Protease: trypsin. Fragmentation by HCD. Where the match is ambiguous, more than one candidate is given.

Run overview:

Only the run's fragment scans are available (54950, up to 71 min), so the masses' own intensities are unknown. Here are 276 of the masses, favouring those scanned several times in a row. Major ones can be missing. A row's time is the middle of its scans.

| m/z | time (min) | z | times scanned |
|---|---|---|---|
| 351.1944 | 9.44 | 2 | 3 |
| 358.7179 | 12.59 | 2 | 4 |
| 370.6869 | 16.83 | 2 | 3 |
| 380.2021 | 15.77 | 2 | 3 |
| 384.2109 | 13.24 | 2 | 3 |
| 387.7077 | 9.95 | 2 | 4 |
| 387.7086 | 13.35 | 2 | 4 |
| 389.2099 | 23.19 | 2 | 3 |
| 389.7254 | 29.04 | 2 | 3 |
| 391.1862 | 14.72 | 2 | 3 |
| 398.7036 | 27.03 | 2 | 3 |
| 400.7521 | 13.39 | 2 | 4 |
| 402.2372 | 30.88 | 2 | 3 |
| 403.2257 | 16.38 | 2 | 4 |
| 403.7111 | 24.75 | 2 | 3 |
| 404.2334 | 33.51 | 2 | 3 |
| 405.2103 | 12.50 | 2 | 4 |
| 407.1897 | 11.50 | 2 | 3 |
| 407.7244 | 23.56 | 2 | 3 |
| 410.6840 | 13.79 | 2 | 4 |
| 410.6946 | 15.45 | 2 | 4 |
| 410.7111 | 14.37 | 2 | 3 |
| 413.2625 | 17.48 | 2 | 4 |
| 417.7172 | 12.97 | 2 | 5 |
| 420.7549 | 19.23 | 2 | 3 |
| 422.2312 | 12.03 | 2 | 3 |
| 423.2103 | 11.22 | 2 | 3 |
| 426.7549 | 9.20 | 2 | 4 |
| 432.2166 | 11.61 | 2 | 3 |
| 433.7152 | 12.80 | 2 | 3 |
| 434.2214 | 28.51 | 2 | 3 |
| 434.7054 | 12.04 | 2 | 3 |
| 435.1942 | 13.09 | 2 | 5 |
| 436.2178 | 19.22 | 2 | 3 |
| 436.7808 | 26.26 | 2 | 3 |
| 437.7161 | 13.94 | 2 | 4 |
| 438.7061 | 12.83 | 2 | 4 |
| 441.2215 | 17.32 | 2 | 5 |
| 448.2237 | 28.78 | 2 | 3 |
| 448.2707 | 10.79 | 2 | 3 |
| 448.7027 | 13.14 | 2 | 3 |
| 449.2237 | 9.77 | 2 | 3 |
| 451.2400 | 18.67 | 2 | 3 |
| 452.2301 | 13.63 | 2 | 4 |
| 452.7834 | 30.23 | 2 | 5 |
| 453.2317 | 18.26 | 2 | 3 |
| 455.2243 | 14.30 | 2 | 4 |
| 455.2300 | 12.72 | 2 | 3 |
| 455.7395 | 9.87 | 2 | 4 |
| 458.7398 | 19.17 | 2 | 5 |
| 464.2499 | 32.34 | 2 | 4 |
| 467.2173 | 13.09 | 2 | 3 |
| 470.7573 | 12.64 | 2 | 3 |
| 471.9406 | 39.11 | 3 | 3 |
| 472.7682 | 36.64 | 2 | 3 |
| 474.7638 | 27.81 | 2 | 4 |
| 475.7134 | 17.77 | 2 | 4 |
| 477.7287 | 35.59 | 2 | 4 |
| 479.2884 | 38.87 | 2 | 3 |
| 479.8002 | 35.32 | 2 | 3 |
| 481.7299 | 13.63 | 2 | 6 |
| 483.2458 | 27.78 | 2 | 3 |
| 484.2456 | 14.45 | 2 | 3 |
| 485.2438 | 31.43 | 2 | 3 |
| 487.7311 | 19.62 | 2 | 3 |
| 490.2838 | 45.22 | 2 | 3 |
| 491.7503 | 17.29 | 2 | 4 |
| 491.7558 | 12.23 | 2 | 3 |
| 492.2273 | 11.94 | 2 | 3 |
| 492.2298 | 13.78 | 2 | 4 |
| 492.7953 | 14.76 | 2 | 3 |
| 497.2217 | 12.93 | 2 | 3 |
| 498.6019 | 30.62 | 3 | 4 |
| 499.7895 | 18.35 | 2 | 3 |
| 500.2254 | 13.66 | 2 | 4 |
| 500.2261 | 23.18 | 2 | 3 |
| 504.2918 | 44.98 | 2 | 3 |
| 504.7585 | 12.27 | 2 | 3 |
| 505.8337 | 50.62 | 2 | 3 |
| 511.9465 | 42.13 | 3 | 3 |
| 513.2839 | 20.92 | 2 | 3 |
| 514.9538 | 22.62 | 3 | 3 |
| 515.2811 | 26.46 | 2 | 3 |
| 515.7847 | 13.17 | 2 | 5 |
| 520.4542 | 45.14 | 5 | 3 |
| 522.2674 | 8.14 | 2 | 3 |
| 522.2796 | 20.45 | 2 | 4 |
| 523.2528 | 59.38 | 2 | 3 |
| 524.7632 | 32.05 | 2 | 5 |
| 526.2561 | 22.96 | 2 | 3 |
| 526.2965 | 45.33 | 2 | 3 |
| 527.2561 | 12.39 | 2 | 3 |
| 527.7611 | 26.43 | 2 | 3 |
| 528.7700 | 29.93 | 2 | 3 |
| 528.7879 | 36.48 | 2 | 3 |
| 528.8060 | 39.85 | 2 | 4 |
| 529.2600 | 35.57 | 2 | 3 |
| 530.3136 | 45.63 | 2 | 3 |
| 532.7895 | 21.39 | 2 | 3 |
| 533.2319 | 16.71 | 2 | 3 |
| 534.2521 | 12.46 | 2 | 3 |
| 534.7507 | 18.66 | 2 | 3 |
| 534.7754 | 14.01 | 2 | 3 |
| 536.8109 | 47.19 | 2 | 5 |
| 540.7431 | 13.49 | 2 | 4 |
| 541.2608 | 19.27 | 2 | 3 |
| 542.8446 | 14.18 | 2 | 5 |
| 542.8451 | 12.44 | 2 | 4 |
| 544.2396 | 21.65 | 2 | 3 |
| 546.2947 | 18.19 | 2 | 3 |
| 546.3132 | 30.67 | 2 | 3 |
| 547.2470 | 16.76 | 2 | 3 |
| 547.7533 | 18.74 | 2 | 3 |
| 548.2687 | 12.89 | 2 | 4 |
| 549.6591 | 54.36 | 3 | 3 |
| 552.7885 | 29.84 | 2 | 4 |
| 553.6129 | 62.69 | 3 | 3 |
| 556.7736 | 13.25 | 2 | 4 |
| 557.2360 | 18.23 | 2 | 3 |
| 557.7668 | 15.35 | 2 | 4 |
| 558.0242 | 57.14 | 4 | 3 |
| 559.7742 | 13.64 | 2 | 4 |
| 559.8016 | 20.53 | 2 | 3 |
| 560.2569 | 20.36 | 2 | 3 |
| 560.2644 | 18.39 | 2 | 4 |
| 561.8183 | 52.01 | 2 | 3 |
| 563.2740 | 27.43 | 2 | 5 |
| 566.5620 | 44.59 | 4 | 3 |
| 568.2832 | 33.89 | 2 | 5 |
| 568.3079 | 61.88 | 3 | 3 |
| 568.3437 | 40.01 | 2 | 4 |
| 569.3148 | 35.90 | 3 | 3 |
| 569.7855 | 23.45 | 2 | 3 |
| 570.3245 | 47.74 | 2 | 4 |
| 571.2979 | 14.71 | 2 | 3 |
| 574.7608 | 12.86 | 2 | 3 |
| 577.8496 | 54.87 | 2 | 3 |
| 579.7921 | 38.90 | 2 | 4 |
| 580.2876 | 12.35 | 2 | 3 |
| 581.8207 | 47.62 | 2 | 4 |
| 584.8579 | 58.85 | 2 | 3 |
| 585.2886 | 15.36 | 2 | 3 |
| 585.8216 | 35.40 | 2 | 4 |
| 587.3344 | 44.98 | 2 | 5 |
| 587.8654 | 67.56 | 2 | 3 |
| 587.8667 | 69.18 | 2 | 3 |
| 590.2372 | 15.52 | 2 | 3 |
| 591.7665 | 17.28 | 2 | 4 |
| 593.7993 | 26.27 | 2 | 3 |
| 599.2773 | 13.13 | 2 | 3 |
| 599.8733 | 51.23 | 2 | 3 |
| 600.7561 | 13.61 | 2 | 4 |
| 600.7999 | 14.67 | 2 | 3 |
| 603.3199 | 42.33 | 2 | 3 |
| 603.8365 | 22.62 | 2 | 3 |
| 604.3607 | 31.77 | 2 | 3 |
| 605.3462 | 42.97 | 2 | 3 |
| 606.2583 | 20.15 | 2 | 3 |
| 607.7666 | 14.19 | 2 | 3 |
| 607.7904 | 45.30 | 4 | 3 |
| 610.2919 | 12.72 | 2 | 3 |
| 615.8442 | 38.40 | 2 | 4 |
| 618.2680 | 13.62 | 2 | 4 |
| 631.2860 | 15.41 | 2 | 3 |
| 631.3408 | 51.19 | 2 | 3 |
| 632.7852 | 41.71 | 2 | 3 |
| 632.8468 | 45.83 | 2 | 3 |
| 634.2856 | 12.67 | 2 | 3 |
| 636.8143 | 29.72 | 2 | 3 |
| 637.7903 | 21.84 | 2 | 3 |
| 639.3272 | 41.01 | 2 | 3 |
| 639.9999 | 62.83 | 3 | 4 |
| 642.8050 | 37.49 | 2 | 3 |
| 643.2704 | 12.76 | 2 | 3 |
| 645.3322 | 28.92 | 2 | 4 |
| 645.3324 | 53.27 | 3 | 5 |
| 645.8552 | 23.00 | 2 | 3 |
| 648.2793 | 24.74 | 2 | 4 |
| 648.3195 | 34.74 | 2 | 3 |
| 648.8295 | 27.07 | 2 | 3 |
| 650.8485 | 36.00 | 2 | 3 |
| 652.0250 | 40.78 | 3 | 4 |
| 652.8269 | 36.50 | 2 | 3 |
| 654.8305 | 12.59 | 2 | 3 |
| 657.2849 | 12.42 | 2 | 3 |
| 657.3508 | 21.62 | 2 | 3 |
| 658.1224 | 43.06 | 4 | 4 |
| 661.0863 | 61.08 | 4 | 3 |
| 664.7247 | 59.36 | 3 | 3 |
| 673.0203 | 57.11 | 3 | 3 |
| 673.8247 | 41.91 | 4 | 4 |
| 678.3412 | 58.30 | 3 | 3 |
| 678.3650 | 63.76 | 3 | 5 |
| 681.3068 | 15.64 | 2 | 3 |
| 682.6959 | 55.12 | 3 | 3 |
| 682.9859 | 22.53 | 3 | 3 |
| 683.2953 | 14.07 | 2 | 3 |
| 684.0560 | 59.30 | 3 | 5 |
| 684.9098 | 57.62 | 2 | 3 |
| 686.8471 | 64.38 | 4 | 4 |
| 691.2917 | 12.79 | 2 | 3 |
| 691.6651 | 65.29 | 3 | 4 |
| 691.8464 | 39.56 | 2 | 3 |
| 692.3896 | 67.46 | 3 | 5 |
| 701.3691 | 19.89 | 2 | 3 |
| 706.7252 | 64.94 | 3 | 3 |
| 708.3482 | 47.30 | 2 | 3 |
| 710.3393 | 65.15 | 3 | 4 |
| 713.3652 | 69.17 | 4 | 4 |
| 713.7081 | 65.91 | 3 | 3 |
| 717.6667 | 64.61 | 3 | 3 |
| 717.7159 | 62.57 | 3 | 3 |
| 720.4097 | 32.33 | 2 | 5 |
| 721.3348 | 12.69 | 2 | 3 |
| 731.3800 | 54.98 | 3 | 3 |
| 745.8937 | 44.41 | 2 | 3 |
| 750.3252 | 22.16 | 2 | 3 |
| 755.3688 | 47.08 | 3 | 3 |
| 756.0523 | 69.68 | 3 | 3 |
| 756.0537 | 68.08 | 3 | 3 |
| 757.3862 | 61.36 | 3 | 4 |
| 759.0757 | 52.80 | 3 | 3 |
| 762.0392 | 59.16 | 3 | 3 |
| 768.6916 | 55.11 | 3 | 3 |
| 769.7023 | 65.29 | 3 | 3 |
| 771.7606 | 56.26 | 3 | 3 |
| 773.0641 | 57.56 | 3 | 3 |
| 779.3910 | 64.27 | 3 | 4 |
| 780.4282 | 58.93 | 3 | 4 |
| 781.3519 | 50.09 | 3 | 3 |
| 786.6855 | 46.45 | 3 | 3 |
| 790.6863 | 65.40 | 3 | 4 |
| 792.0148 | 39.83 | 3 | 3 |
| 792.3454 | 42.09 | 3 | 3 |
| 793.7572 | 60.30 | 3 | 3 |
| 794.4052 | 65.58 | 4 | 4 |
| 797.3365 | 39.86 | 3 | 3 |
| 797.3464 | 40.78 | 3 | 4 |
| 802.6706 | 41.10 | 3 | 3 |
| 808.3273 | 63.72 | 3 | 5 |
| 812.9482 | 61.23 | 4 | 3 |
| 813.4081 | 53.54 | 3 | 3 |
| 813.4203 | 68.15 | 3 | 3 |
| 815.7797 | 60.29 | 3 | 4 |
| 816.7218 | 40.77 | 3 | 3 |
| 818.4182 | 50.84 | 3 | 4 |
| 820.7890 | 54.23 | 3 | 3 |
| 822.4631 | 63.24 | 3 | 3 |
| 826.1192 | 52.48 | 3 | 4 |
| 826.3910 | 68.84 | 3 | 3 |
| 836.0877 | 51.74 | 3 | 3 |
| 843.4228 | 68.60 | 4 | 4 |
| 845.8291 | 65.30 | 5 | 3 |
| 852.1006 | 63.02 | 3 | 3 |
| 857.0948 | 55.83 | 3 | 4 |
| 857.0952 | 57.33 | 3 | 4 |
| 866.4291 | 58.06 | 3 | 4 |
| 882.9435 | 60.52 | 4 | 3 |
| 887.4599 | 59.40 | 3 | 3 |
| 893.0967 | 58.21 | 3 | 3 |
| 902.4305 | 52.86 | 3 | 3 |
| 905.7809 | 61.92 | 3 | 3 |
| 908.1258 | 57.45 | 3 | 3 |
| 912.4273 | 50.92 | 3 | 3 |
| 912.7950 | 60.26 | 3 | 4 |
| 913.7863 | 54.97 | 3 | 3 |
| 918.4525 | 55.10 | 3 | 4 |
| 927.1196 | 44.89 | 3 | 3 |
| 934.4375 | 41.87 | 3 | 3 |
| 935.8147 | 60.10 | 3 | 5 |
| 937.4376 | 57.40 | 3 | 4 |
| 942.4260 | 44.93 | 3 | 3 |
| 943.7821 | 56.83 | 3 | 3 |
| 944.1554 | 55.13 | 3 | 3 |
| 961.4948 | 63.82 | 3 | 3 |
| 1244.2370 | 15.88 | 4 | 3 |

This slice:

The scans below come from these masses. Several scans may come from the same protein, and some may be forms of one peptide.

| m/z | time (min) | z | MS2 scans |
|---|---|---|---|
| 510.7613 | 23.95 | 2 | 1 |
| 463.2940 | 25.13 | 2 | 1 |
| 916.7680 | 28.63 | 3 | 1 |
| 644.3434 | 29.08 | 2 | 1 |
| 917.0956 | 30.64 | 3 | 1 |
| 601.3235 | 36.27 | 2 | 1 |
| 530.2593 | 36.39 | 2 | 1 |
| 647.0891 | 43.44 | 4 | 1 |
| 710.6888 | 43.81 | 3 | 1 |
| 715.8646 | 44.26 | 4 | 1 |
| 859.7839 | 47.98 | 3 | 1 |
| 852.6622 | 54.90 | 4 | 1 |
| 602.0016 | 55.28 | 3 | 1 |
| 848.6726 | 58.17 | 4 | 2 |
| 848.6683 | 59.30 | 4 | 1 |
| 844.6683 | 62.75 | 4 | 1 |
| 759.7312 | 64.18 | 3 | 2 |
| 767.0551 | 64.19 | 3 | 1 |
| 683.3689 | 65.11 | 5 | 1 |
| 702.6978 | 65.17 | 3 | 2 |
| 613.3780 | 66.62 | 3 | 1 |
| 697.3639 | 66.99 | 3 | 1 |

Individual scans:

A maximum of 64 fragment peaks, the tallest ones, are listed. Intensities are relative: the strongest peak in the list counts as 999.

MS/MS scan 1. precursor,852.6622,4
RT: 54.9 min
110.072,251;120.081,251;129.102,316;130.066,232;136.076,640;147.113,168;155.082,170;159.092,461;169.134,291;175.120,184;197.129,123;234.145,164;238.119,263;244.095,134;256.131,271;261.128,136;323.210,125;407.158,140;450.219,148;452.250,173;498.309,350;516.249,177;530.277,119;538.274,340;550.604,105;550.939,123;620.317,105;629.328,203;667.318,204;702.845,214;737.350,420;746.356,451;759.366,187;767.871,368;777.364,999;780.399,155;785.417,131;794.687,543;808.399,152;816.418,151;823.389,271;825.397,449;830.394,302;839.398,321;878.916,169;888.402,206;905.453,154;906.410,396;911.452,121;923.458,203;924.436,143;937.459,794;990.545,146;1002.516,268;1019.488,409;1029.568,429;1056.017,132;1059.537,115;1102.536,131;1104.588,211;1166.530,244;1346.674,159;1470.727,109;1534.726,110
ID: RLIDYGFHGPTM(ox)SWPVPGTLM(ox)IEPTESESK
How sure: 99%
Annotated peaks: 110.072 [imm(H)], 120.081 [imm(F)], 129.102 [y1-H2O], 136.076 [imm(Y)], 147.113 [y1], 155.082 [int(GP)], 159.092 [imm(W)], 169.134 [int(PV-CO)], 197.129 [int(PV)], 234.145 [y2], 238.119 [int(GPT-H2O)], 256.131 [int(GPT)], 261.128 [int(LM(ox))], 450.219 [y4], 452.250 [int(PVPGT)], 498.309 [b4], 516.249 [int(PGTLM(ox))], 530.277 [b9++], 620.317 [b11-H2O++], 629.328 [b11++], 702.845 [b12++], 737.350 [b13-H2O++], 746.356 [b13++], 767.871 [y14++], 777.364 [y7], 808.399 [y15-H2O++], 830.394 [b14-H2O++], 839.398 [b14++], 878.916 [b15-H2O++], 888.402 [y8-H2O], 906.410 [y8], 937.459 [b16++], 1002.516 [b8], 1019.488 [y9], 1056.017 [b19-H2O++], 1059.537 [b9], 1102.536 [y10-CH4SO], 1166.530 [y10], 1470.727 [b26-H2O++], 1534.726 [y14]

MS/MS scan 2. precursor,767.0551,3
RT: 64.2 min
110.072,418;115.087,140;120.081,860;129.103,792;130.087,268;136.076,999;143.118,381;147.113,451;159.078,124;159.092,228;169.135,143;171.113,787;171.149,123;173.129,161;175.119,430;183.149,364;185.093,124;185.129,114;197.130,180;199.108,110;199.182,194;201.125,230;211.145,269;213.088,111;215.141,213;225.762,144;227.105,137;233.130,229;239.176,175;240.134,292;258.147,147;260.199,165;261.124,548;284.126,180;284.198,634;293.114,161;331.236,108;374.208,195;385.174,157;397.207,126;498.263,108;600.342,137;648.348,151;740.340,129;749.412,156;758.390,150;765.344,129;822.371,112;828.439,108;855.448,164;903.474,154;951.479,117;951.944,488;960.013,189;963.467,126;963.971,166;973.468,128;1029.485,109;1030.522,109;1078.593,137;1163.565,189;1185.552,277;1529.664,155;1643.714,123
ID: VALIPYITAGDPDMSTTAEALK, carrying a sodium ion in place of a proton (+21.982 Da) at an undetermined site
How sure: 40%
Annotated peaks: 129.103 [y1-H2O], 130.087 [y1-NH3], 136.076 [imm(Y)], 143.118 [a2], 147.113 [y1], 171.113 [b2], 260.199 [y2], 284.198 [b3], 331.236 [y3], 374.208 [int(IPY)], 765.344 [y15++], 951.944 [y18++], 973.468 [y9], 1185.552 [y11]

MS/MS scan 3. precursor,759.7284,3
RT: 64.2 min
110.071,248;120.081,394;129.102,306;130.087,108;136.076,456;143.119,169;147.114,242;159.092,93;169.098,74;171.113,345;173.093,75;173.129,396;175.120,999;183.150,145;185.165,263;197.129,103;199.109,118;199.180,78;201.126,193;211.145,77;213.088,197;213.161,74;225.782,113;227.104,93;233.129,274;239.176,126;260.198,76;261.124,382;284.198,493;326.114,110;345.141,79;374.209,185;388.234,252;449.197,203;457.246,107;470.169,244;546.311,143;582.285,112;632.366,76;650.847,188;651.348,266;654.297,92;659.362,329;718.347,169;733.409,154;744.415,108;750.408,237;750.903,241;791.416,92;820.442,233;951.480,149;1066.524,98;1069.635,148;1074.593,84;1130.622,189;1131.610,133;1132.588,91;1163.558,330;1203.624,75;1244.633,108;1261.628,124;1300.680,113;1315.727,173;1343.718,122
ID: VALIPYITAGDPDMSTTAEALK
How sure: 90%
Annotated peaks: 129.102 [y1-H2O], 130.087 [y1-NH3], 136.076 [imm(Y)], 143.119 [a2], 147.114 [y1], 171.113 [b2], 260.198 [y2], 284.198 [b3], 345.141 [int(TAGD)], 374.209 [int(IPY)], 582.285 [y11++], 632.366 [y6], 733.409 [y7], 820.442 [y8], 951.480 [y9], 1066.524 [y10], 1163.558 [y11]

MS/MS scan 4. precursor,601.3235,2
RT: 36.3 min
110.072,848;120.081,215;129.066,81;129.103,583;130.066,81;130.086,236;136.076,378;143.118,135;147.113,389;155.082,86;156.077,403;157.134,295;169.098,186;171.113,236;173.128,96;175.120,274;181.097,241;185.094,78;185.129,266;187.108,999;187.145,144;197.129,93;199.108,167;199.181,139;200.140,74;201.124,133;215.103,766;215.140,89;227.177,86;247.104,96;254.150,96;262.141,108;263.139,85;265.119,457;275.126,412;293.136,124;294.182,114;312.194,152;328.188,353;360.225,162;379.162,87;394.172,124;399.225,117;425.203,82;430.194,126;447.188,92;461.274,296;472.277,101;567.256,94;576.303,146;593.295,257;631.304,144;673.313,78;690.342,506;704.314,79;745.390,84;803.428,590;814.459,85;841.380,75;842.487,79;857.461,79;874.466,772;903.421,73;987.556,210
ID: DVIAINDTGGVK
How sure: 99%
Annotated peaks: 129.103 [y1-H2O], 130.086 [y1-NH3], 147.113 [y1], 187.108 [a2], 215.103 [b2], 328.188 [b3], 360.225 [y4], 399.225 [b4], 461.274 [y5], 576.303 [y6], 673.313 [y7-NH3], 690.342 [y7], 803.428 [y8], 874.466 [y9], 987.556 [y10]

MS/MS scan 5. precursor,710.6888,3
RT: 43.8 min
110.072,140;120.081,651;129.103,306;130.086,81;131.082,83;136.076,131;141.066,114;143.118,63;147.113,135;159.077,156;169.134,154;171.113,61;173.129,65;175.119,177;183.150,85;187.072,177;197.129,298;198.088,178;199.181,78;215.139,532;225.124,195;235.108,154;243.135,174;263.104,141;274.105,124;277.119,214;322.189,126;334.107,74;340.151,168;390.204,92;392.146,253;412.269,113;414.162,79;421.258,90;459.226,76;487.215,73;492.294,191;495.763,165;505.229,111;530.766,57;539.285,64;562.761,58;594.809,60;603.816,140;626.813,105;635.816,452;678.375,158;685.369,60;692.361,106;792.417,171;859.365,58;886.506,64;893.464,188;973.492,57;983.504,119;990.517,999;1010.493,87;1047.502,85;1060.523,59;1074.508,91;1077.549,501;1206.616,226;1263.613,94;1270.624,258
ID: ELDFELLPVNM(ox)QTGDHKK
How sure: 90%
Annotated peaks: 110.072 [imm(H)], 120.081 [imm(F)], 129.103 [y1-H2O], 130.086 [y1-NH3], 147.113 [y1], 215.139 [a2], 225.124 [b2-H2O], 243.135 [b2], 274.105 [int(TGD)], 340.151 [b3-H2O], 390.204 [int(FEL)], 392.146 [int(DFE)], 412.269 [y3], 487.215 [b4-H2O], 505.229 [b4], 603.816 [y11-CH4SO++], 626.813 [y11-H2O++], 635.816 [y11++], 685.369 [y6], 692.361 [y12++], 1074.508 [y9], 1270.624 [y11]
Probable second peptide in the scan: GTGESPTNWAVFR (2+, m/z 711.34): 159.077 [b2], 175.119 [y1], 322.189 [y2], 421.258 [y3], 492.294 [y4], 678.375 [y5], 792.417 [y6], 893.464 [y7], 990.517 [y8], 1077.549 [y9], 1263.613 [y11]

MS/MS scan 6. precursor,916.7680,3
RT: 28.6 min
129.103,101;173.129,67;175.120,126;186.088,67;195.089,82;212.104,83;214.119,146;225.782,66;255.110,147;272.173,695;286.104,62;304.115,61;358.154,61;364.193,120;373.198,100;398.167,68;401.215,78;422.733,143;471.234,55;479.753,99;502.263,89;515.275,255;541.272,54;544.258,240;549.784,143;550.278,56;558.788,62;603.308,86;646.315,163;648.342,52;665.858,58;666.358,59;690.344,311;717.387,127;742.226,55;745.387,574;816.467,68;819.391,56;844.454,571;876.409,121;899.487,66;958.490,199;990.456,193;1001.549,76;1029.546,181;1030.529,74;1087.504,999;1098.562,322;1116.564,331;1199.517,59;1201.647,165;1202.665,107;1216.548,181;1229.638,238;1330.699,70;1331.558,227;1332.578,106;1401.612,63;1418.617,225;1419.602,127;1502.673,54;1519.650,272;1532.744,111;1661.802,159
ID: RATSETVVNASITSDEPNGESTTEPR
How sure: 99%
Annotated peaks: 175.120 [y1], 186.088 [int(NA)], 212.104 [int(PN)], 214.119 [int(VN)], 272.173 [y2], 286.104 [int(TSD-H2O)], 304.115 [int(TSD)], 364.193 [b7-H2O++], 373.198 [b7++], 398.167 [int(EPNG)], 401.215 [y3], 422.733 [b8++], 471.234 [b9-NH3++], 479.753 [b9++], 502.263 [y4], 515.275 [b10++], 544.258 [y10++], 549.784 [b11-H2O++], 550.278 [b11-NH3++], 558.788 [b11++], 603.308 [y5], 646.315 [b6], 665.858 [b13++], 666.358 [b13++ isotope], 690.344 [y6], 717.387 [a7], 745.387 [b7], 819.391 [y7], 844.454 [b8], 876.409 [y8], 958.490 [b9], 990.456 [y9], 1029.546 [b10], 1087.504 [y10], 1098.562 [b11-H2O], 1116.564 [b11], 1199.517 [y11-NH3], 1216.548 [y11], 1229.638 [b12], 1330.699 [b13], 1331.558 [y12], 1418.617 [y13], 1519.650 [y14], 1532.744 [b15], 1661.802 [b16]

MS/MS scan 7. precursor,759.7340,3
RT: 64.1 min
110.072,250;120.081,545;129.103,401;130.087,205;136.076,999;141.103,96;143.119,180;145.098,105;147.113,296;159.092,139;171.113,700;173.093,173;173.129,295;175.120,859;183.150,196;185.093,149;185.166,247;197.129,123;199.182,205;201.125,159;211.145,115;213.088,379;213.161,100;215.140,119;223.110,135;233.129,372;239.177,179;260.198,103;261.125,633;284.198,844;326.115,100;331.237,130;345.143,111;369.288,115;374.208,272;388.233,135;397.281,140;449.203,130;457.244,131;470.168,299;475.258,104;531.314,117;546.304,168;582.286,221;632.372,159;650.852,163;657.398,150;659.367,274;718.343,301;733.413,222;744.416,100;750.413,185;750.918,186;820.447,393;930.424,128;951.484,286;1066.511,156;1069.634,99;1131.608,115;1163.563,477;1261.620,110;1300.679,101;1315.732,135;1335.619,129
Same precursor as scan 3 and at about the same time. The peaks in common include that scan's y2, y6, y7, y8, y9, y10, y11 and y11++.
ID: VALIPYITAGDPDMSTTAEALK
How sure: 90%
Annotated peaks: 129.103 [y1-H2O], 130.087 [y1-NH3], 136.076 [imm(Y)], 143.119 [a2], 147.113 [y1], 171.113 [b2], 260.198 [y2], 284.198 [b3], 331.237 [y3], 345.143 [int(TAGD)], 369.288 [a4], 374.208 [int(IPY)], 397.281 [b4], 475.258 [int(PYIT)], 531.314 [y5], 582.286 [y11++], 632.372 [y6], 657.398 [b6], 733.413 [y7], 820.447 [y8], 951.484 [y9], 1066.511 [y10], 1163.563 [y11], 1335.619 [y13]

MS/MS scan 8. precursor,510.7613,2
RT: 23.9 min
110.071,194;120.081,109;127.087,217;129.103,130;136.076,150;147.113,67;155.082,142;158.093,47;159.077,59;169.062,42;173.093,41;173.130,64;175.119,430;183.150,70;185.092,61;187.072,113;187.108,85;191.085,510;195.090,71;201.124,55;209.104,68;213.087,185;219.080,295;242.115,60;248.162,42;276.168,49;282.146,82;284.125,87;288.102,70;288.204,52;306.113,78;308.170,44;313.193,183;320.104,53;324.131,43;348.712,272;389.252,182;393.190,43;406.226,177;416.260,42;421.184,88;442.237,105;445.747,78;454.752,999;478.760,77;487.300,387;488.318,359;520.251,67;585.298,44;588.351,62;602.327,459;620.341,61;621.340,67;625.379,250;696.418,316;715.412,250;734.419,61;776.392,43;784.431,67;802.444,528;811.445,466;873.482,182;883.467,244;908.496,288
ID: M(ox)ASIDAQLR
How sure: 99%
Annotated peaks: 155.082 [b2-CH4SO], 158.093 [y1-NH3], 175.119 [y1], 191.085 [a2], 219.080 [b2], 242.115 [b3-CH4SO], 288.102 [b3-H2O], 288.204 [y2], 306.113 [b3], 416.260 [y3], 478.760 [prec-CH4SO++], 487.300 [y4], 585.298 [y5-NH3], 602.327 [y5], 715.412 [y6], 784.431 [y7-H2O], 802.444 [y7], 873.482 [y8]
Probable second peptide in the scan: IPDAHVLTR (2+, m/z 511.29): 276.168 [y2], 389.252 [y3], 488.318 [y4], 625.379 [y5], 696.418 [y6], 811.445 [y7], 908.496 [y8]

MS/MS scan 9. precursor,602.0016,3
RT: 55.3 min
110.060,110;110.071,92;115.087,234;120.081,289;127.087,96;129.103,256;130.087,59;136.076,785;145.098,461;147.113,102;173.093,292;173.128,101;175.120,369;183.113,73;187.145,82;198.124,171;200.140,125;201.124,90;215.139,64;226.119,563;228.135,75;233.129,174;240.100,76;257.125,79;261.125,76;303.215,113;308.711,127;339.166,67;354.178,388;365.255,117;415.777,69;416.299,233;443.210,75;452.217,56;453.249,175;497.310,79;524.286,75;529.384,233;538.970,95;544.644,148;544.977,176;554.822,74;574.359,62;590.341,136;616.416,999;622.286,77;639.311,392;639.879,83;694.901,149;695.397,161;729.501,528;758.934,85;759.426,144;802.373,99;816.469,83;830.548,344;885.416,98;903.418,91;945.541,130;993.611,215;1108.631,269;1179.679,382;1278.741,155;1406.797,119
ID: ATPQQVADYTLSLLKR
How sure: 99%
Annotated peaks: 136.076 [imm(Y)], 145.098 [a2], 173.093 [b2], 173.128 [int(LS-CO)], 175.120 [y1], 183.113 [int(LS-H2O)], 187.145 [int(TL-CO)], 198.124 [int(PQ-CO)], 200.140 [y3-NH3++], 201.124 [int(LS)], 215.139 [int(TL)], 226.119 [int(PQ)], 228.135 [int(QV)], 257.125 [int(QQ)], 303.215 [y2], 308.711 [y5++], 354.178 [int(PQQ)], 365.255 [y6++], 415.777 [y7++], 416.299 [y3], 453.249 [int(PQQV)], 497.310 [y8++], 524.286 [int(PQQVA)], 529.384 [y4], 544.644 [y14+++], 544.977 [y14+++ isotope], 554.822 [y9++], 590.341 [y10++], 616.416 [y5], 639.311 [int(PQQVAD)], 639.879 [y11++], 694.901 [y12-H2O++], 695.397 [y12-NH3++], 729.501 [y6], 758.934 [y13-H2O++], 759.426 [y13-NH3++], 816.469 [y14++], 830.548 [y7], 993.611 [y8], 1108.631 [y9], 1179.679 [y10], 1278.741 [y11], 1406.797 [y12]

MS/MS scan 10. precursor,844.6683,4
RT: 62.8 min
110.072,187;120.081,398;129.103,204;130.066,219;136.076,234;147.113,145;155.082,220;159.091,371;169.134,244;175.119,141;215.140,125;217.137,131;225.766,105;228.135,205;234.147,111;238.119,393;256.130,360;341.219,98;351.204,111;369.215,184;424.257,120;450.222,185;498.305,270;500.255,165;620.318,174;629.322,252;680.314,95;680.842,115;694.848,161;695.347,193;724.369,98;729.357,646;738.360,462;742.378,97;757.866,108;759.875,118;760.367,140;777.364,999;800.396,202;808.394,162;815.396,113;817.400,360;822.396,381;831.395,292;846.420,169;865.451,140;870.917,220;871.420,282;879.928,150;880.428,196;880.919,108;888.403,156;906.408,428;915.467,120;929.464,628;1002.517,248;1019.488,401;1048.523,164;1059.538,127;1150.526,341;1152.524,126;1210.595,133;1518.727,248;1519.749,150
Relative to scan 1, this peptide measures about 31.98 Da lighter. Recurring here: scan 1's b9, b11++, y1, y2, y4, y7, y8 and y9.
ID: RLIDYGFHGPTMSWPVPGTLMIEPTESESK
How sure: 99%
Annotated peaks: 110.072 [imm(H)], 120.081 [imm(F)], 129.103 [y1-H2O], 136.076 [imm(Y)], 147.113 [y1], 155.082 [int(GP)], 159.091 [imm(W)], 215.140 [int(TL)], 234.147 [y2], 238.119 [int(GPT-H2O)], 256.130 [int(GPT)], 351.204 [int(PVPG)], 369.215 [int(PGTL)], 450.222 [y4], 498.305 [b4], 500.255 [int(PGTLM)], 620.318 [b11-H2O++], 629.322 [b11++], 680.314 [y6], 694.848 [b12++], 695.347 [b12++ isotope], 729.357 [b13-H2O++], 738.360 [b13++], 759.875 [y14++], 777.364 [y7], 800.396 [y15-H2O++], 822.396 [b14-H2O++], 831.395 [b14++], 865.451 [b7], 870.917 [b15-H2O++], 871.420 [b15-NH3++], 879.928 [b15++], 880.428 [b15++ isotope], 888.403 [y8-H2O], 906.408 [y8], 929.464 [b16++], 1002.517 [b8], 1019.488 [y9], 1048.523 [b19-NH3++], 1059.538 [b9], 1150.526 [y10], 1518.727 [y14]

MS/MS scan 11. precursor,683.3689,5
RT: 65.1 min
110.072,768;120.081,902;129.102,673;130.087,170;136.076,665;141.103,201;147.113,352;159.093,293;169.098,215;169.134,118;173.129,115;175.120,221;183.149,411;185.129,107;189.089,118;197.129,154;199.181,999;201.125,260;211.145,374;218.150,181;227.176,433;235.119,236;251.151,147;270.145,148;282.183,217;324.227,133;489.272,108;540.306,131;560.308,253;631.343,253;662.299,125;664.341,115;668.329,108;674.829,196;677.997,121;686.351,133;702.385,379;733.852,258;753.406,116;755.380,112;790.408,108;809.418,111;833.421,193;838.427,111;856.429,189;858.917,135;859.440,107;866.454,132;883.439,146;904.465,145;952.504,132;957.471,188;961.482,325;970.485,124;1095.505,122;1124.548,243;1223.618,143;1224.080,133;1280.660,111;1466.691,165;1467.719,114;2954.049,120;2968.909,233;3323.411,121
ID: IIAPILPHLAEDVWQHLPFQHTTEDGHVAK
How sure: 90%
Annotated peaks: 110.072 [imm(H)], 120.081 [imm(F)], 129.102 [y1-H2O], 130.087 [y1-NH3], 147.113 [y1], 159.093 [imm(W)], 199.181 [a2], 201.125 [y2-NH3], 218.150 [y2], 227.176 [b2], 282.183 [int(IAP)], 324.227 [int(PIL)], 733.852 [y13++], 755.380 [y7], 790.408 [y14++], 856.429 [y8], 858.917 [y15++], 957.471 [y9], 1466.691 [y13]
Probable second peptide in the scan: TSVPVTEIVYGAMAAADVQK (3+, m/z 684.03): 189.089 [b2], 489.272 [y4], 560.308 [y5], 631.343 [y6], 702.385 [y7], 833.421 [y8], 961.482 [y10], 1124.548 [y11], 1223.618 [y12]

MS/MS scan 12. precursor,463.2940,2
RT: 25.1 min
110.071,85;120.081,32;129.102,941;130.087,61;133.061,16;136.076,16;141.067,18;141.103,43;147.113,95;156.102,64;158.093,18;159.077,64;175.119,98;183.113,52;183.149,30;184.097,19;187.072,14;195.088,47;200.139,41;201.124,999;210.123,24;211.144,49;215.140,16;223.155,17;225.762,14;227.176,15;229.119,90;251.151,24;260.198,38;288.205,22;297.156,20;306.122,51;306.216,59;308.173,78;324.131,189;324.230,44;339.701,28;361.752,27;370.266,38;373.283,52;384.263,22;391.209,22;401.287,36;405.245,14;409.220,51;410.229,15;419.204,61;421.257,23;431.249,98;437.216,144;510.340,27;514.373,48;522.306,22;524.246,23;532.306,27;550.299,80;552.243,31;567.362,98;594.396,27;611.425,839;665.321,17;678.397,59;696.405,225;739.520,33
ID: DAKPILLR
How sure: 99%
Annotated peaks: 158.093 [y1-NH3], 159.077 [a2], 175.119 [y1], 187.072 [b2], 288.205 [y2], 297.156 [b3-H2O], 306.216 [y5++], 324.230 [int(PIL)], 361.752 [y6-NH3++], 370.266 [y6++], 384.263 [y3-NH3], 401.287 [y3], 514.373 [y4], 594.396 [y5-NH3], 611.425 [y5], 739.520 [y6]

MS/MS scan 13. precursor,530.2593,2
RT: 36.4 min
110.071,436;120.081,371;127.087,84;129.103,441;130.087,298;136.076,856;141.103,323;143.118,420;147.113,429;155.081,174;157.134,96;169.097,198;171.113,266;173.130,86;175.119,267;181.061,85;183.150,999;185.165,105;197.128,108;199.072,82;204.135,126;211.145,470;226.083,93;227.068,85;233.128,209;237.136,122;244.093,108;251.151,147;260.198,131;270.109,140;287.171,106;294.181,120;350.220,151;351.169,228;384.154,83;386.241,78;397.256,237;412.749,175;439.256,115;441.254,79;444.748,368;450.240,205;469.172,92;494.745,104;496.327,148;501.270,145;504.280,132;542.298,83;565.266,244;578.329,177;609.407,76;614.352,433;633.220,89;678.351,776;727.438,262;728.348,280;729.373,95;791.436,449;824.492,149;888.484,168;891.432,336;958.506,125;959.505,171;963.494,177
ID: APYGETFFK
How sure: 99%
Annotated peaks: 120.081 [imm(F)], 129.103 [y1-H2O], 130.087 [y1-NH3], 136.076 [imm(Y)], 141.103 [a2], 147.113 [y1], 169.097 [b2], 294.181 [y2], 441.254 [y3], 494.745 [y8++], 542.298 [y4], 891.432 [y7]

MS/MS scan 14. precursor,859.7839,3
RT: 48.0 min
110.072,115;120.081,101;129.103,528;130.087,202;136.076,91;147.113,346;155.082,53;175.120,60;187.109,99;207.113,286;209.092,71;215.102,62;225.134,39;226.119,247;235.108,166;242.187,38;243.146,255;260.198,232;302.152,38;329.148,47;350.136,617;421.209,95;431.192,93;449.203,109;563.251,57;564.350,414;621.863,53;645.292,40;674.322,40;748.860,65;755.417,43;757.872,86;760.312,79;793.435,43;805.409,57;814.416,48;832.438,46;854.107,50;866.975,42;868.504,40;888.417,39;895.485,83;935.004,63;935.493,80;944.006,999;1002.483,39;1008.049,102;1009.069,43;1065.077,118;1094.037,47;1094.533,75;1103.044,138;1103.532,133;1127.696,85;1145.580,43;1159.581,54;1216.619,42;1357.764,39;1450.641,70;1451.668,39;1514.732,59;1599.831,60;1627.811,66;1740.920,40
ID: SFDVNKPGFEVDDIRGGVAGGSILK
How sure: 99%
Annotated peaks: 120.081 [imm(F)], 129.103 [y1-H2O], 130.087 [y1-NH3], 147.113 [y1], 155.082 [int(PG)], 187.109 [int(DV-CO)], 207.113 [a2], 215.102 [int(DV)], 235.108 [b2], 242.187 [y2-H2O], 243.146 [int(NK)], 260.198 [y2], 302.152 [int(PGF)], 329.148 [int(DVN)], 350.136 [b3], 421.209 [a4], 431.192 [b4-H2O], 449.203 [b4], 563.251 [b5], 564.350 [y12++], 621.863 [y13++], 645.292 [int(PGFEVD)], 674.322 [b6-NH3], 793.435 [y16++], 854.107 [prec-NH3+++], 866.975 [y17++], 895.485 [y18++], 935.004 [y19-H2O++], 935.493 [y19-NH3++], 944.006 [y19++], 1002.483 [b19++], 1008.049 [y20++], 1065.077 [y21++], 1094.037 [b22-H2O++], 1094.533 [b22-NH3++], 1103.044 [b22++], 1103.532 [b10-H2O], 1127.696 [y12], 1159.581 [b23++], 1357.764 [y14], 1450.641 [b13]

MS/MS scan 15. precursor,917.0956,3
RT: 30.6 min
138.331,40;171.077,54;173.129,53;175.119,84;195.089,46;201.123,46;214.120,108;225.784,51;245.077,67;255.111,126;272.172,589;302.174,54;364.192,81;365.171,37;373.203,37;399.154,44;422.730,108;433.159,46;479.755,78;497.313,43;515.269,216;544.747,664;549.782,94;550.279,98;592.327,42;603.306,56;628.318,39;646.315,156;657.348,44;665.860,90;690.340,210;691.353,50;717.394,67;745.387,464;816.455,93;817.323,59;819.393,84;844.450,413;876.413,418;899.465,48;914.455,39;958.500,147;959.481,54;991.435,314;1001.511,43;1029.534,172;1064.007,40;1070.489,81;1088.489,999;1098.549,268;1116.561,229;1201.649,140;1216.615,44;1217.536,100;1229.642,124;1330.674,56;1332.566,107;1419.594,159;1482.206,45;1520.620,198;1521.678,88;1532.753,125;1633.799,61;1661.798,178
Against scan 6, the neutral mass is about 0.98 Da heavier. Shared peaks include scan 6's b15, b16, y1, y2, y5, y6, y7 and y8. Shifted by that mass, divided by the ion's charge: scan 6's y9 to 991.435, y10 to 1088.489, y10++ to 544.747, y11 to 1217.536, y12 to 1332.566.
ID: RATSETVVNASITSDEPN(deam)GESTTEPR
How sure: 99%
Annotated peaks: 173.129 [int(TV-CO)], 175.119 [y1], 201.123 [int(TV)], 214.120 [int(VN)], 245.077 [int(DE)], 272.172 [y2], 302.174 [int(SIT)], 364.192 [b7-H2O++], 399.154 [int(EPN(deam)G)], 422.730 [b8++], 433.159 [int(TSDE)], 479.755 [b9++], 515.269 [b10++], 544.747 [y10++], 549.782 [b11-H2O++], 550.279 [b11-NH3++], 603.306 [y5], 646.315 [b6], 657.348 [b13-NH3++], 665.860 [b13++], 690.340 [y6], 717.394 [a7], 745.387 [b7], 816.455 [a8], 819.393 [y7], 844.450 [b8], 876.413 [y8], 958.500 [b9], 991.435 [y9], 1029.534 [b10], 1070.489 [y10-H2O], 1088.489 [y10], 1098.549 [b11-H2O], 1116.561 [b11], 1201.649 [a12], 1217.536 [y11], 1229.642 [b12], 1330.674 [b13], 1332.566 [y12], 1419.594 [y13], 1520.620 [y14], 1532.753 [b15], 1633.799 [a16], 1661.798 [b16]

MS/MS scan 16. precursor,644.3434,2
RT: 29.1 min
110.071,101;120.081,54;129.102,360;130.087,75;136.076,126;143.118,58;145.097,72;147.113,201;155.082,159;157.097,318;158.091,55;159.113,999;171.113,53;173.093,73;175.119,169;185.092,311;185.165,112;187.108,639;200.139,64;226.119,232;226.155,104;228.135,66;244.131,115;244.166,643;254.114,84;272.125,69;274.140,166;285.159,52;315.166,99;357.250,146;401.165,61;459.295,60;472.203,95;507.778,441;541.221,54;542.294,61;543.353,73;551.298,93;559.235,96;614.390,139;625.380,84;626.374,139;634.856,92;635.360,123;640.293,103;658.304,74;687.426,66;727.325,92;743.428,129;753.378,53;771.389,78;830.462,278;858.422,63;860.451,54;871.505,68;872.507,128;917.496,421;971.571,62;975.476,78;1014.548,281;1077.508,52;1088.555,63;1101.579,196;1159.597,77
ID: SVSPSSEASVLPK
How sure: 99%
Annotated peaks: 129.102 [y1-H2O], 130.087 [y1-NH3], 147.113 [y1], 157.097 [int(SP-CO)], 159.113 [a2], 185.092 [int(SP)], 187.108 [b2], 226.155 [y2-H2O], 244.166 [y2], 254.114 [int(SPS-H2O)], 272.125 [int(SPS)], 274.140 [b3], 357.250 [y3], 401.165 [int(PSSE)], 472.203 [int(PSSEA)], 507.778 [y10++], 542.294 [y11-H2O++], 543.353 [y5], 551.298 [y11++], 559.235 [int(PSSEAS)], 614.390 [y6], 727.325 [b8-H2O], 743.428 [y7], 830.462 [y8], 917.496 [y9], 1014.548 [y10], 1101.579 [y11]

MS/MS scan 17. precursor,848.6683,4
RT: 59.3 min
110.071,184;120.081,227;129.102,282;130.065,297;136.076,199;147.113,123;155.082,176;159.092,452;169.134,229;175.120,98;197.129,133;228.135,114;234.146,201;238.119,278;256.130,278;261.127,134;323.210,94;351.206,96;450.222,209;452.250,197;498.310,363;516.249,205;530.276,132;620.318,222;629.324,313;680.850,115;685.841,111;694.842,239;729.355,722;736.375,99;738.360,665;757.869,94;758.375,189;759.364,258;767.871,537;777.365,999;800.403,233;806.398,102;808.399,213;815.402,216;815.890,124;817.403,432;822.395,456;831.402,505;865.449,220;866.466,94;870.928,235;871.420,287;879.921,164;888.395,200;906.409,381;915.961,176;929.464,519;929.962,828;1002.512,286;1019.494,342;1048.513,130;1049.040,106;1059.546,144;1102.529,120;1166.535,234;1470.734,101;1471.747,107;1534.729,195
Against scan 1, the neutral mass is about 15.98 Da lighter. The peaks in common include that scan's y2, y4, y7, y8, y9, y10, y14 and y14++. Shifted by that mass, divided by the ion's charge: that scan's b12++ to 694.842, b13++ to 738.360, b14++ to 831.402, b16++ to 929.464.
ID: RLIDYGFHGPTMSWPVPGTLM(ox)IEPTESESK
How sure: 90%
Annotated peaks: 110.071 [imm(H)], 120.081 [imm(F)], 129.102 [y1-H2O], 136.076 [imm(Y)], 147.113 [y1], 155.082 [int(GP)], 159.092 [imm(W)], 169.134 [int(PV-CO)], 197.129 [int(PV)], 234.146 [y2], 238.119 [int(GPT-H2O)], 256.130 [int(GPT)], 261.127 [int(LM(ox))], 351.206 [int(PVPG)], 450.222 [y4], 452.250 [int(PVPGT)], 498.310 [b4], 516.249 [int(PGTLM(ox))], 530.276 [b9++], 620.318 [b11-H2O++], 629.324 [b11++], 685.841 [b12-H2O++], 694.842 [b12++], 729.355 [b13-H2O++], 738.360 [b13++], 759.364 [y7-H2O], 767.871 [y14++], 777.365 [y7], 808.399 [y15-H2O++], 817.403 [y15++], 822.395 [b14-H2O++], 831.402 [b14++], 865.449 [b7], 870.928 [b15-H2O++], 871.420 [b15-NH3++], 879.921 [b15++], 888.395 [y8-H2O], 906.409 [y8], 929.464 [b16++], 929.962 [b16++ isotope], 1002.512 [b8], 1019.494 [y9], 1048.513 [b19-NH3++], 1059.546 [b9], 1102.529 [y10-CH4SO], 1166.535 [y10], 1470.734 [y14-CH4SO], 1471.747 [y14-CH4SO isotope], 1534.729 [y14]

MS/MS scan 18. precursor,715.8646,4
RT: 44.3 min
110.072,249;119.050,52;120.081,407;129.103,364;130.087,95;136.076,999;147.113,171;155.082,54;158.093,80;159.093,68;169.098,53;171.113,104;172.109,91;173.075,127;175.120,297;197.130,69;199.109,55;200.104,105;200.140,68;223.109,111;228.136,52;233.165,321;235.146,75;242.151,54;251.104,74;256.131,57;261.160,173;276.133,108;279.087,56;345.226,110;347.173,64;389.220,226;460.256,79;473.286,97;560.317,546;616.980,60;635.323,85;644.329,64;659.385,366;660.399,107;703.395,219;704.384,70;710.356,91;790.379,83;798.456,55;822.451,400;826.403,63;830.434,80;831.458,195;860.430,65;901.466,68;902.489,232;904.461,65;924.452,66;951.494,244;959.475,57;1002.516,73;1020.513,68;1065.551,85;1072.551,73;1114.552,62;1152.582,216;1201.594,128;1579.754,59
ID: LFQAPTGTGTHHAVLQSYEYVSQGLR
How sure: 99%
Annotated peaks: 110.072 [imm(H)], 120.081 [imm(F)], 136.076 [imm(Y)], 158.093 [y1-NH3], 169.098 [int(AP)], 171.113 [int(AV)], 172.109 [int(QA-CO)], 175.120 [y1], 199.109 [int(PT)], 200.104 [int(QA)], 223.109 [int(SY-CO)], 233.165 [a2], 242.151 [int(LQ)], 251.104 [int(SY)], 256.131 [int(PTG)], 261.160 [b2], 276.133 [int(FQ)], 345.226 [y3], 347.173 [int(FQA)], 389.220 [b3], 460.256 [b4], 473.286 [y4], 560.317 [y5], 659.385 [y6], 822.451 [y7], 830.434 [b16++], 951.494 [y8], 1114.552 [y9], 1152.582 [y21++], 1201.594 [y10]

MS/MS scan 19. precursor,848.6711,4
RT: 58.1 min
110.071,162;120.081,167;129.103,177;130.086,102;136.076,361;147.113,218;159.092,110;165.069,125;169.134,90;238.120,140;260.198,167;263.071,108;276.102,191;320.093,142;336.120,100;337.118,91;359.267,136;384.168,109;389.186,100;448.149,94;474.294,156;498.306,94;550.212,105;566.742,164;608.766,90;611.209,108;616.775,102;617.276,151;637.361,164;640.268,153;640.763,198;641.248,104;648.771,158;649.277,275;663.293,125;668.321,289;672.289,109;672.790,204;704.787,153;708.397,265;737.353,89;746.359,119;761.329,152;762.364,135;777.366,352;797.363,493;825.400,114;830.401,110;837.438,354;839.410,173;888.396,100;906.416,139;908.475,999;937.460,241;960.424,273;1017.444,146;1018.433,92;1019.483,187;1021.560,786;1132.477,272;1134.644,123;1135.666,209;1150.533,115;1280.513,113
The same precursor as scan 17. A modification may sit on another residue here, which would move the fragments between the two sites. Shared peaks include scan 17's b4, y1, y7 and y8.
ID: RLIDYGFHGPTM(ox)SWPVPGTLMIEPTESESK
How sure: 90%
Annotated peaks: 110.071 [imm(H)], 120.081 [imm(F)], 129.103 [y1-H2O], 130.086 [y1-NH3], 136.076 [imm(Y)], 147.113 [y1], 159.092 [imm(W)], 336.120 [int(DYG)], 389.186 [y7++], 498.306 [b4], 737.353 [b13-H2O++], 746.359 [b13++], 777.366 [y7], 830.401 [b14-H2O++], 888.396 [y8-H2O], 906.416 [y8], 937.460 [b16++], 1150.533 [y10]
Probable second peptide in the scan: M(ox)VHNGIEYGDM(ox)QLIAEAYDVLK (3+, m/z 847.74): 260.198 [y2], 359.267 [y3], 384.168 [b3], 474.294 [y4], 637.361 [y5], 668.321 [b6], 708.397 [y6], 797.363 [b7], 837.438 [y7], 908.475 [y8], 960.424 [b8], 1017.444 [b9], 1021.560 [y9], 1132.477 [b10], 1134.644 [y10]

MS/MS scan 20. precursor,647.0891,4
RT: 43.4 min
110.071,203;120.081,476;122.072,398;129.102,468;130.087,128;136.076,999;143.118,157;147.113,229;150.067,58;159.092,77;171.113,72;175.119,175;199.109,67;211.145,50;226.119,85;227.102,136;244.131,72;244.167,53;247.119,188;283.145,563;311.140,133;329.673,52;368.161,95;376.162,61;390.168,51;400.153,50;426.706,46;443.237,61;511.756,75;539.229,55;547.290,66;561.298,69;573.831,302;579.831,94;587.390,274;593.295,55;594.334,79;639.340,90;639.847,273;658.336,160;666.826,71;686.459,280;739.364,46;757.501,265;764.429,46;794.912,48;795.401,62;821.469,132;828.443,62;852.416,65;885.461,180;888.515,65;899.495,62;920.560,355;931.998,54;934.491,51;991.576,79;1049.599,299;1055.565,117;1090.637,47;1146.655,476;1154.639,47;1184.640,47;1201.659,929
ID: YFGLDKPGM(ox)HIGVVGLGGLGHM(ox)AVK
How sure: 20%
Alternative assignments: YFGLDKP(ox)GMHIGVVGLGGLGHM(ox)AVK 15%
The peaks do not settle the modification site.
Annotated peaks, taking the likeliest candidate: 110.071 [imm(H)], 120.081 [imm(F)], 129.102 [y1-H2O], 130.087 [y1-NH3], 136.076 [imm(Y)], 147.113 [y1], 283.145 [a2], 311.140 [b2], 329.673 [y6++], 368.161 [b3], 443.237 [y9++], 594.334 [y6-CH4SO], 658.336 [y6], 666.826 [b12++], 821.469 [y9-CH4SO], 828.443 [y8], 885.461 [y9], 991.576 [y11-CH4SO], 1055.565 [y11], 1090.637 [y12-CH4SO], 1154.639 [y12]

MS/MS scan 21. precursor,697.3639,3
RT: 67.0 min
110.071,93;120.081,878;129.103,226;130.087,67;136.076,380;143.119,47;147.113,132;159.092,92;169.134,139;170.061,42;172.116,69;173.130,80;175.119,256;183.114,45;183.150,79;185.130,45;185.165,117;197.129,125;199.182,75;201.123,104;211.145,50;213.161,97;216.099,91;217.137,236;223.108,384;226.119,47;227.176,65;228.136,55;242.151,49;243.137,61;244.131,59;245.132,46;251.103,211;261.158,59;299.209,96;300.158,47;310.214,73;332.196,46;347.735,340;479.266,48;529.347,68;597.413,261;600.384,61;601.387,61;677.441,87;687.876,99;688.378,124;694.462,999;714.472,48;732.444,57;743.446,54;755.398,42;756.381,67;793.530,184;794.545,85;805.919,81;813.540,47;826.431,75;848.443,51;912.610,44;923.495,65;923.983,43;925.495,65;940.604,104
ID: SYIGMGYYNTFVPPVILR
How sure: 90%
Annotated peaks: 120.081 [imm(F)], 136.076 [imm(Y)], 169.134 [int(VP-CO)], 175.119 [y1], 185.165 [int(VI-CO)], 197.129 [int(VP)], 199.182 [int(IL-CO)], 213.161 [int(VI)], 216.099 [int(NT)], 223.108 [a2], 227.176 [int(IL)], 251.103 [b2], 299.209 [y5++], 310.214 [int(PVI)], 347.735 [y6++], 597.413 [y5], 677.441 [y6-NH3], 694.462 [y6], 793.530 [y7], 826.431 [y14-H2O++], 940.604 [y8]

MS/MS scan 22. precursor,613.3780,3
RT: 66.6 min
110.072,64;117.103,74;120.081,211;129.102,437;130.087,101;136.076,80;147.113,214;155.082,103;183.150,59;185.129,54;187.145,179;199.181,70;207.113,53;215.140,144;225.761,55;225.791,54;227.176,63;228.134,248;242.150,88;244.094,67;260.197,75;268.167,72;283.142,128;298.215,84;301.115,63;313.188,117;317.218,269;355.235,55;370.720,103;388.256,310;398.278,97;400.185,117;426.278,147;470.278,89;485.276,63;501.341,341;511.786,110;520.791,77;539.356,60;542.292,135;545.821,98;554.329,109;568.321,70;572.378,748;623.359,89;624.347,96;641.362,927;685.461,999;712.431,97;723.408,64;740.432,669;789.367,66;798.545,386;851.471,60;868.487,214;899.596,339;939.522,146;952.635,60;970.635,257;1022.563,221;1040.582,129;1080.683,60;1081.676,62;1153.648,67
ID: KLNEGVVQATLLALAGLK
How sure: 99%
Annotated peaks: 129.102 [y1-H2O], 130.087 [y1-NH3], 147.113 [y1], 185.129 [int(LA)], 187.145 [int(TL-CO)], 199.181 [int(LL-CO)], 215.140 [int(TL)], 227.176 [int(LL)], 228.134 [int(LN)], 242.150 [int(LAG)], 244.094 [int(NE)], 260.197 [y2], 298.215 [int(LLA)], 301.115 [int(NEG)], 313.188 [int(ALAG)], 317.218 [y3], 355.235 [int(LAGL)], 370.720 [b7++], 388.256 [y4], 400.185 [int(NEGV)], 485.276 [b4], 501.341 [y5], 511.786 [b10-H2O++], 520.791 [b10++], 542.292 [b5], 568.321 [b11-H2O++], 572.378 [y6], 623.359 [b6-H2O], 641.362 [b6], 685.461 [y7], 723.408 [b7-NH3], 740.432 [b7], 798.545 [y8], 851.471 [b8-NH3], 868.487 [b8], 899.596 [y9], 939.522 [b9], 970.635 [y10], 1022.563 [b10-H2O], 1040.582 [b10], 1080.683 [y11-H2O], 1153.648 [b11]

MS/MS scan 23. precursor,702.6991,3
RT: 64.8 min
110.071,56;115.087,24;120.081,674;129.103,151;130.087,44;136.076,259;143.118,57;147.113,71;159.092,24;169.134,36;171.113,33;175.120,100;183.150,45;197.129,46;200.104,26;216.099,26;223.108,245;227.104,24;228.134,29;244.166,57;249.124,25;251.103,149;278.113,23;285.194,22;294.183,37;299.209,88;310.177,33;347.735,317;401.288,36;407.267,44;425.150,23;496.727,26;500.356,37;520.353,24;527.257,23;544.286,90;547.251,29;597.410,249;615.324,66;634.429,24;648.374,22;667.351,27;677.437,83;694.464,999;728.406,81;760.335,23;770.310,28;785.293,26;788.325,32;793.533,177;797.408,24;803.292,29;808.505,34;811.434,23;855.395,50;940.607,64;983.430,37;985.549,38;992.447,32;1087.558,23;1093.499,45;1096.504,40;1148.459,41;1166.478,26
Compared with scan 21, this peptide measures about 16.01 Da heavier. Recurring here: scan 21's b2, y1, y5, y5++, y6, y6++, y7 and y8.
ID: SYIGM(ox)GYYNTFVPPVILR
How sure: 99%
Annotated peaks: 120.081 [imm(F)], 136.076 [imm(Y)], 143.118 [int(IG-CO)], 169.134 [int(VP-CO)], 171.113 [int(IG)], 175.120 [y1], 197.129 [int(VP)], 216.099 [int(NT)], 223.108 [a2], 249.124 [int(TF)], 251.103 [b2], 278.113 [int(YN)], 294.183 [int(VPP)], 299.209 [y5++], 347.735 [y6++], 401.288 [y3], 407.267 [int(PPVI)], 425.150 [int(GM(ox)GY)], 500.356 [y4], 520.353 [int(PPVIL)], 597.410 [y5], 677.437 [y6-NH3], 694.464 [y6], 760.335 [a7], 788.325 [b7], 793.533 [y7], 940.607 [y8], 1166.478 [b10]

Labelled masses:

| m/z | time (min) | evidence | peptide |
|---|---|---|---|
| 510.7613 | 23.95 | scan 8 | M(ox)ASIDAQLR |
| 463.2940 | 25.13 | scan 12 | DAKPILLR |
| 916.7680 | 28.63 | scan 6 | RATSETVVNASITSDEPNGESTTEPR |
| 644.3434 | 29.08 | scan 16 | SVSPSSEASVLPK |
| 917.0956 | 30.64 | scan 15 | RATSETVVNASITSDEPN(deam)GESTTEPR |
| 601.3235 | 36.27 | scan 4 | DVIAINDTGGVK |
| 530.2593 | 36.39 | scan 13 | APYGETFFK |
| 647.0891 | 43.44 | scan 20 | YFGLDKPGM(ox)HIGVVGLGGLGHM(ox)AVK (only a guess) |
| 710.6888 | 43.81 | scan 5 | ELDFELLPVNM(ox)QTGDHKK |
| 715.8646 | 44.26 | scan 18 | LFQAPTGTGTHHAVLQSYEYVSQGLR |
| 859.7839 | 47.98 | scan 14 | SFDVNKPGFEVDDIRGGVAGGSILK |
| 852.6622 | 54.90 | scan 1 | RLIDYGFHGPTM(ox)SWPVPGTLM(ox)IEPTESESK |
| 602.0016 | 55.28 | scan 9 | ATPQQVADYTLSLLKR |
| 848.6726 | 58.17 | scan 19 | RLIDYGFHGPTM(ox)SWPVPGTLMIEPTESESK |
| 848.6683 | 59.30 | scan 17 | RLIDYGFHGPTMSWPVPGTLM(ox)IEPTESESK |
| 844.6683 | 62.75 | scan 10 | RLIDYGFHGPTMSWPVPGTLMIEPTESESK |
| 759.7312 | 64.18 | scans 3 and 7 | VALIPYITAGDPDMSTTAEALK |
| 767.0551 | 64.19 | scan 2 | VALIPYITAGDPDMSTTAEALK + a sodium ion in place of a proton (+21.982 Da) (site open) (only a guess) |
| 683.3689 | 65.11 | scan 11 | IIAPILPHLAEDVWQHLPFQHTTEDGHVAK |
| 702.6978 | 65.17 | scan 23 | SYIGM(ox)GYYNTFVPPVILR |
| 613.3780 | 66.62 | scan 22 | KLNEGVVQATLLALAGLK |
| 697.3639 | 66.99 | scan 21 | SYIGMGYYNTFVPPVILR |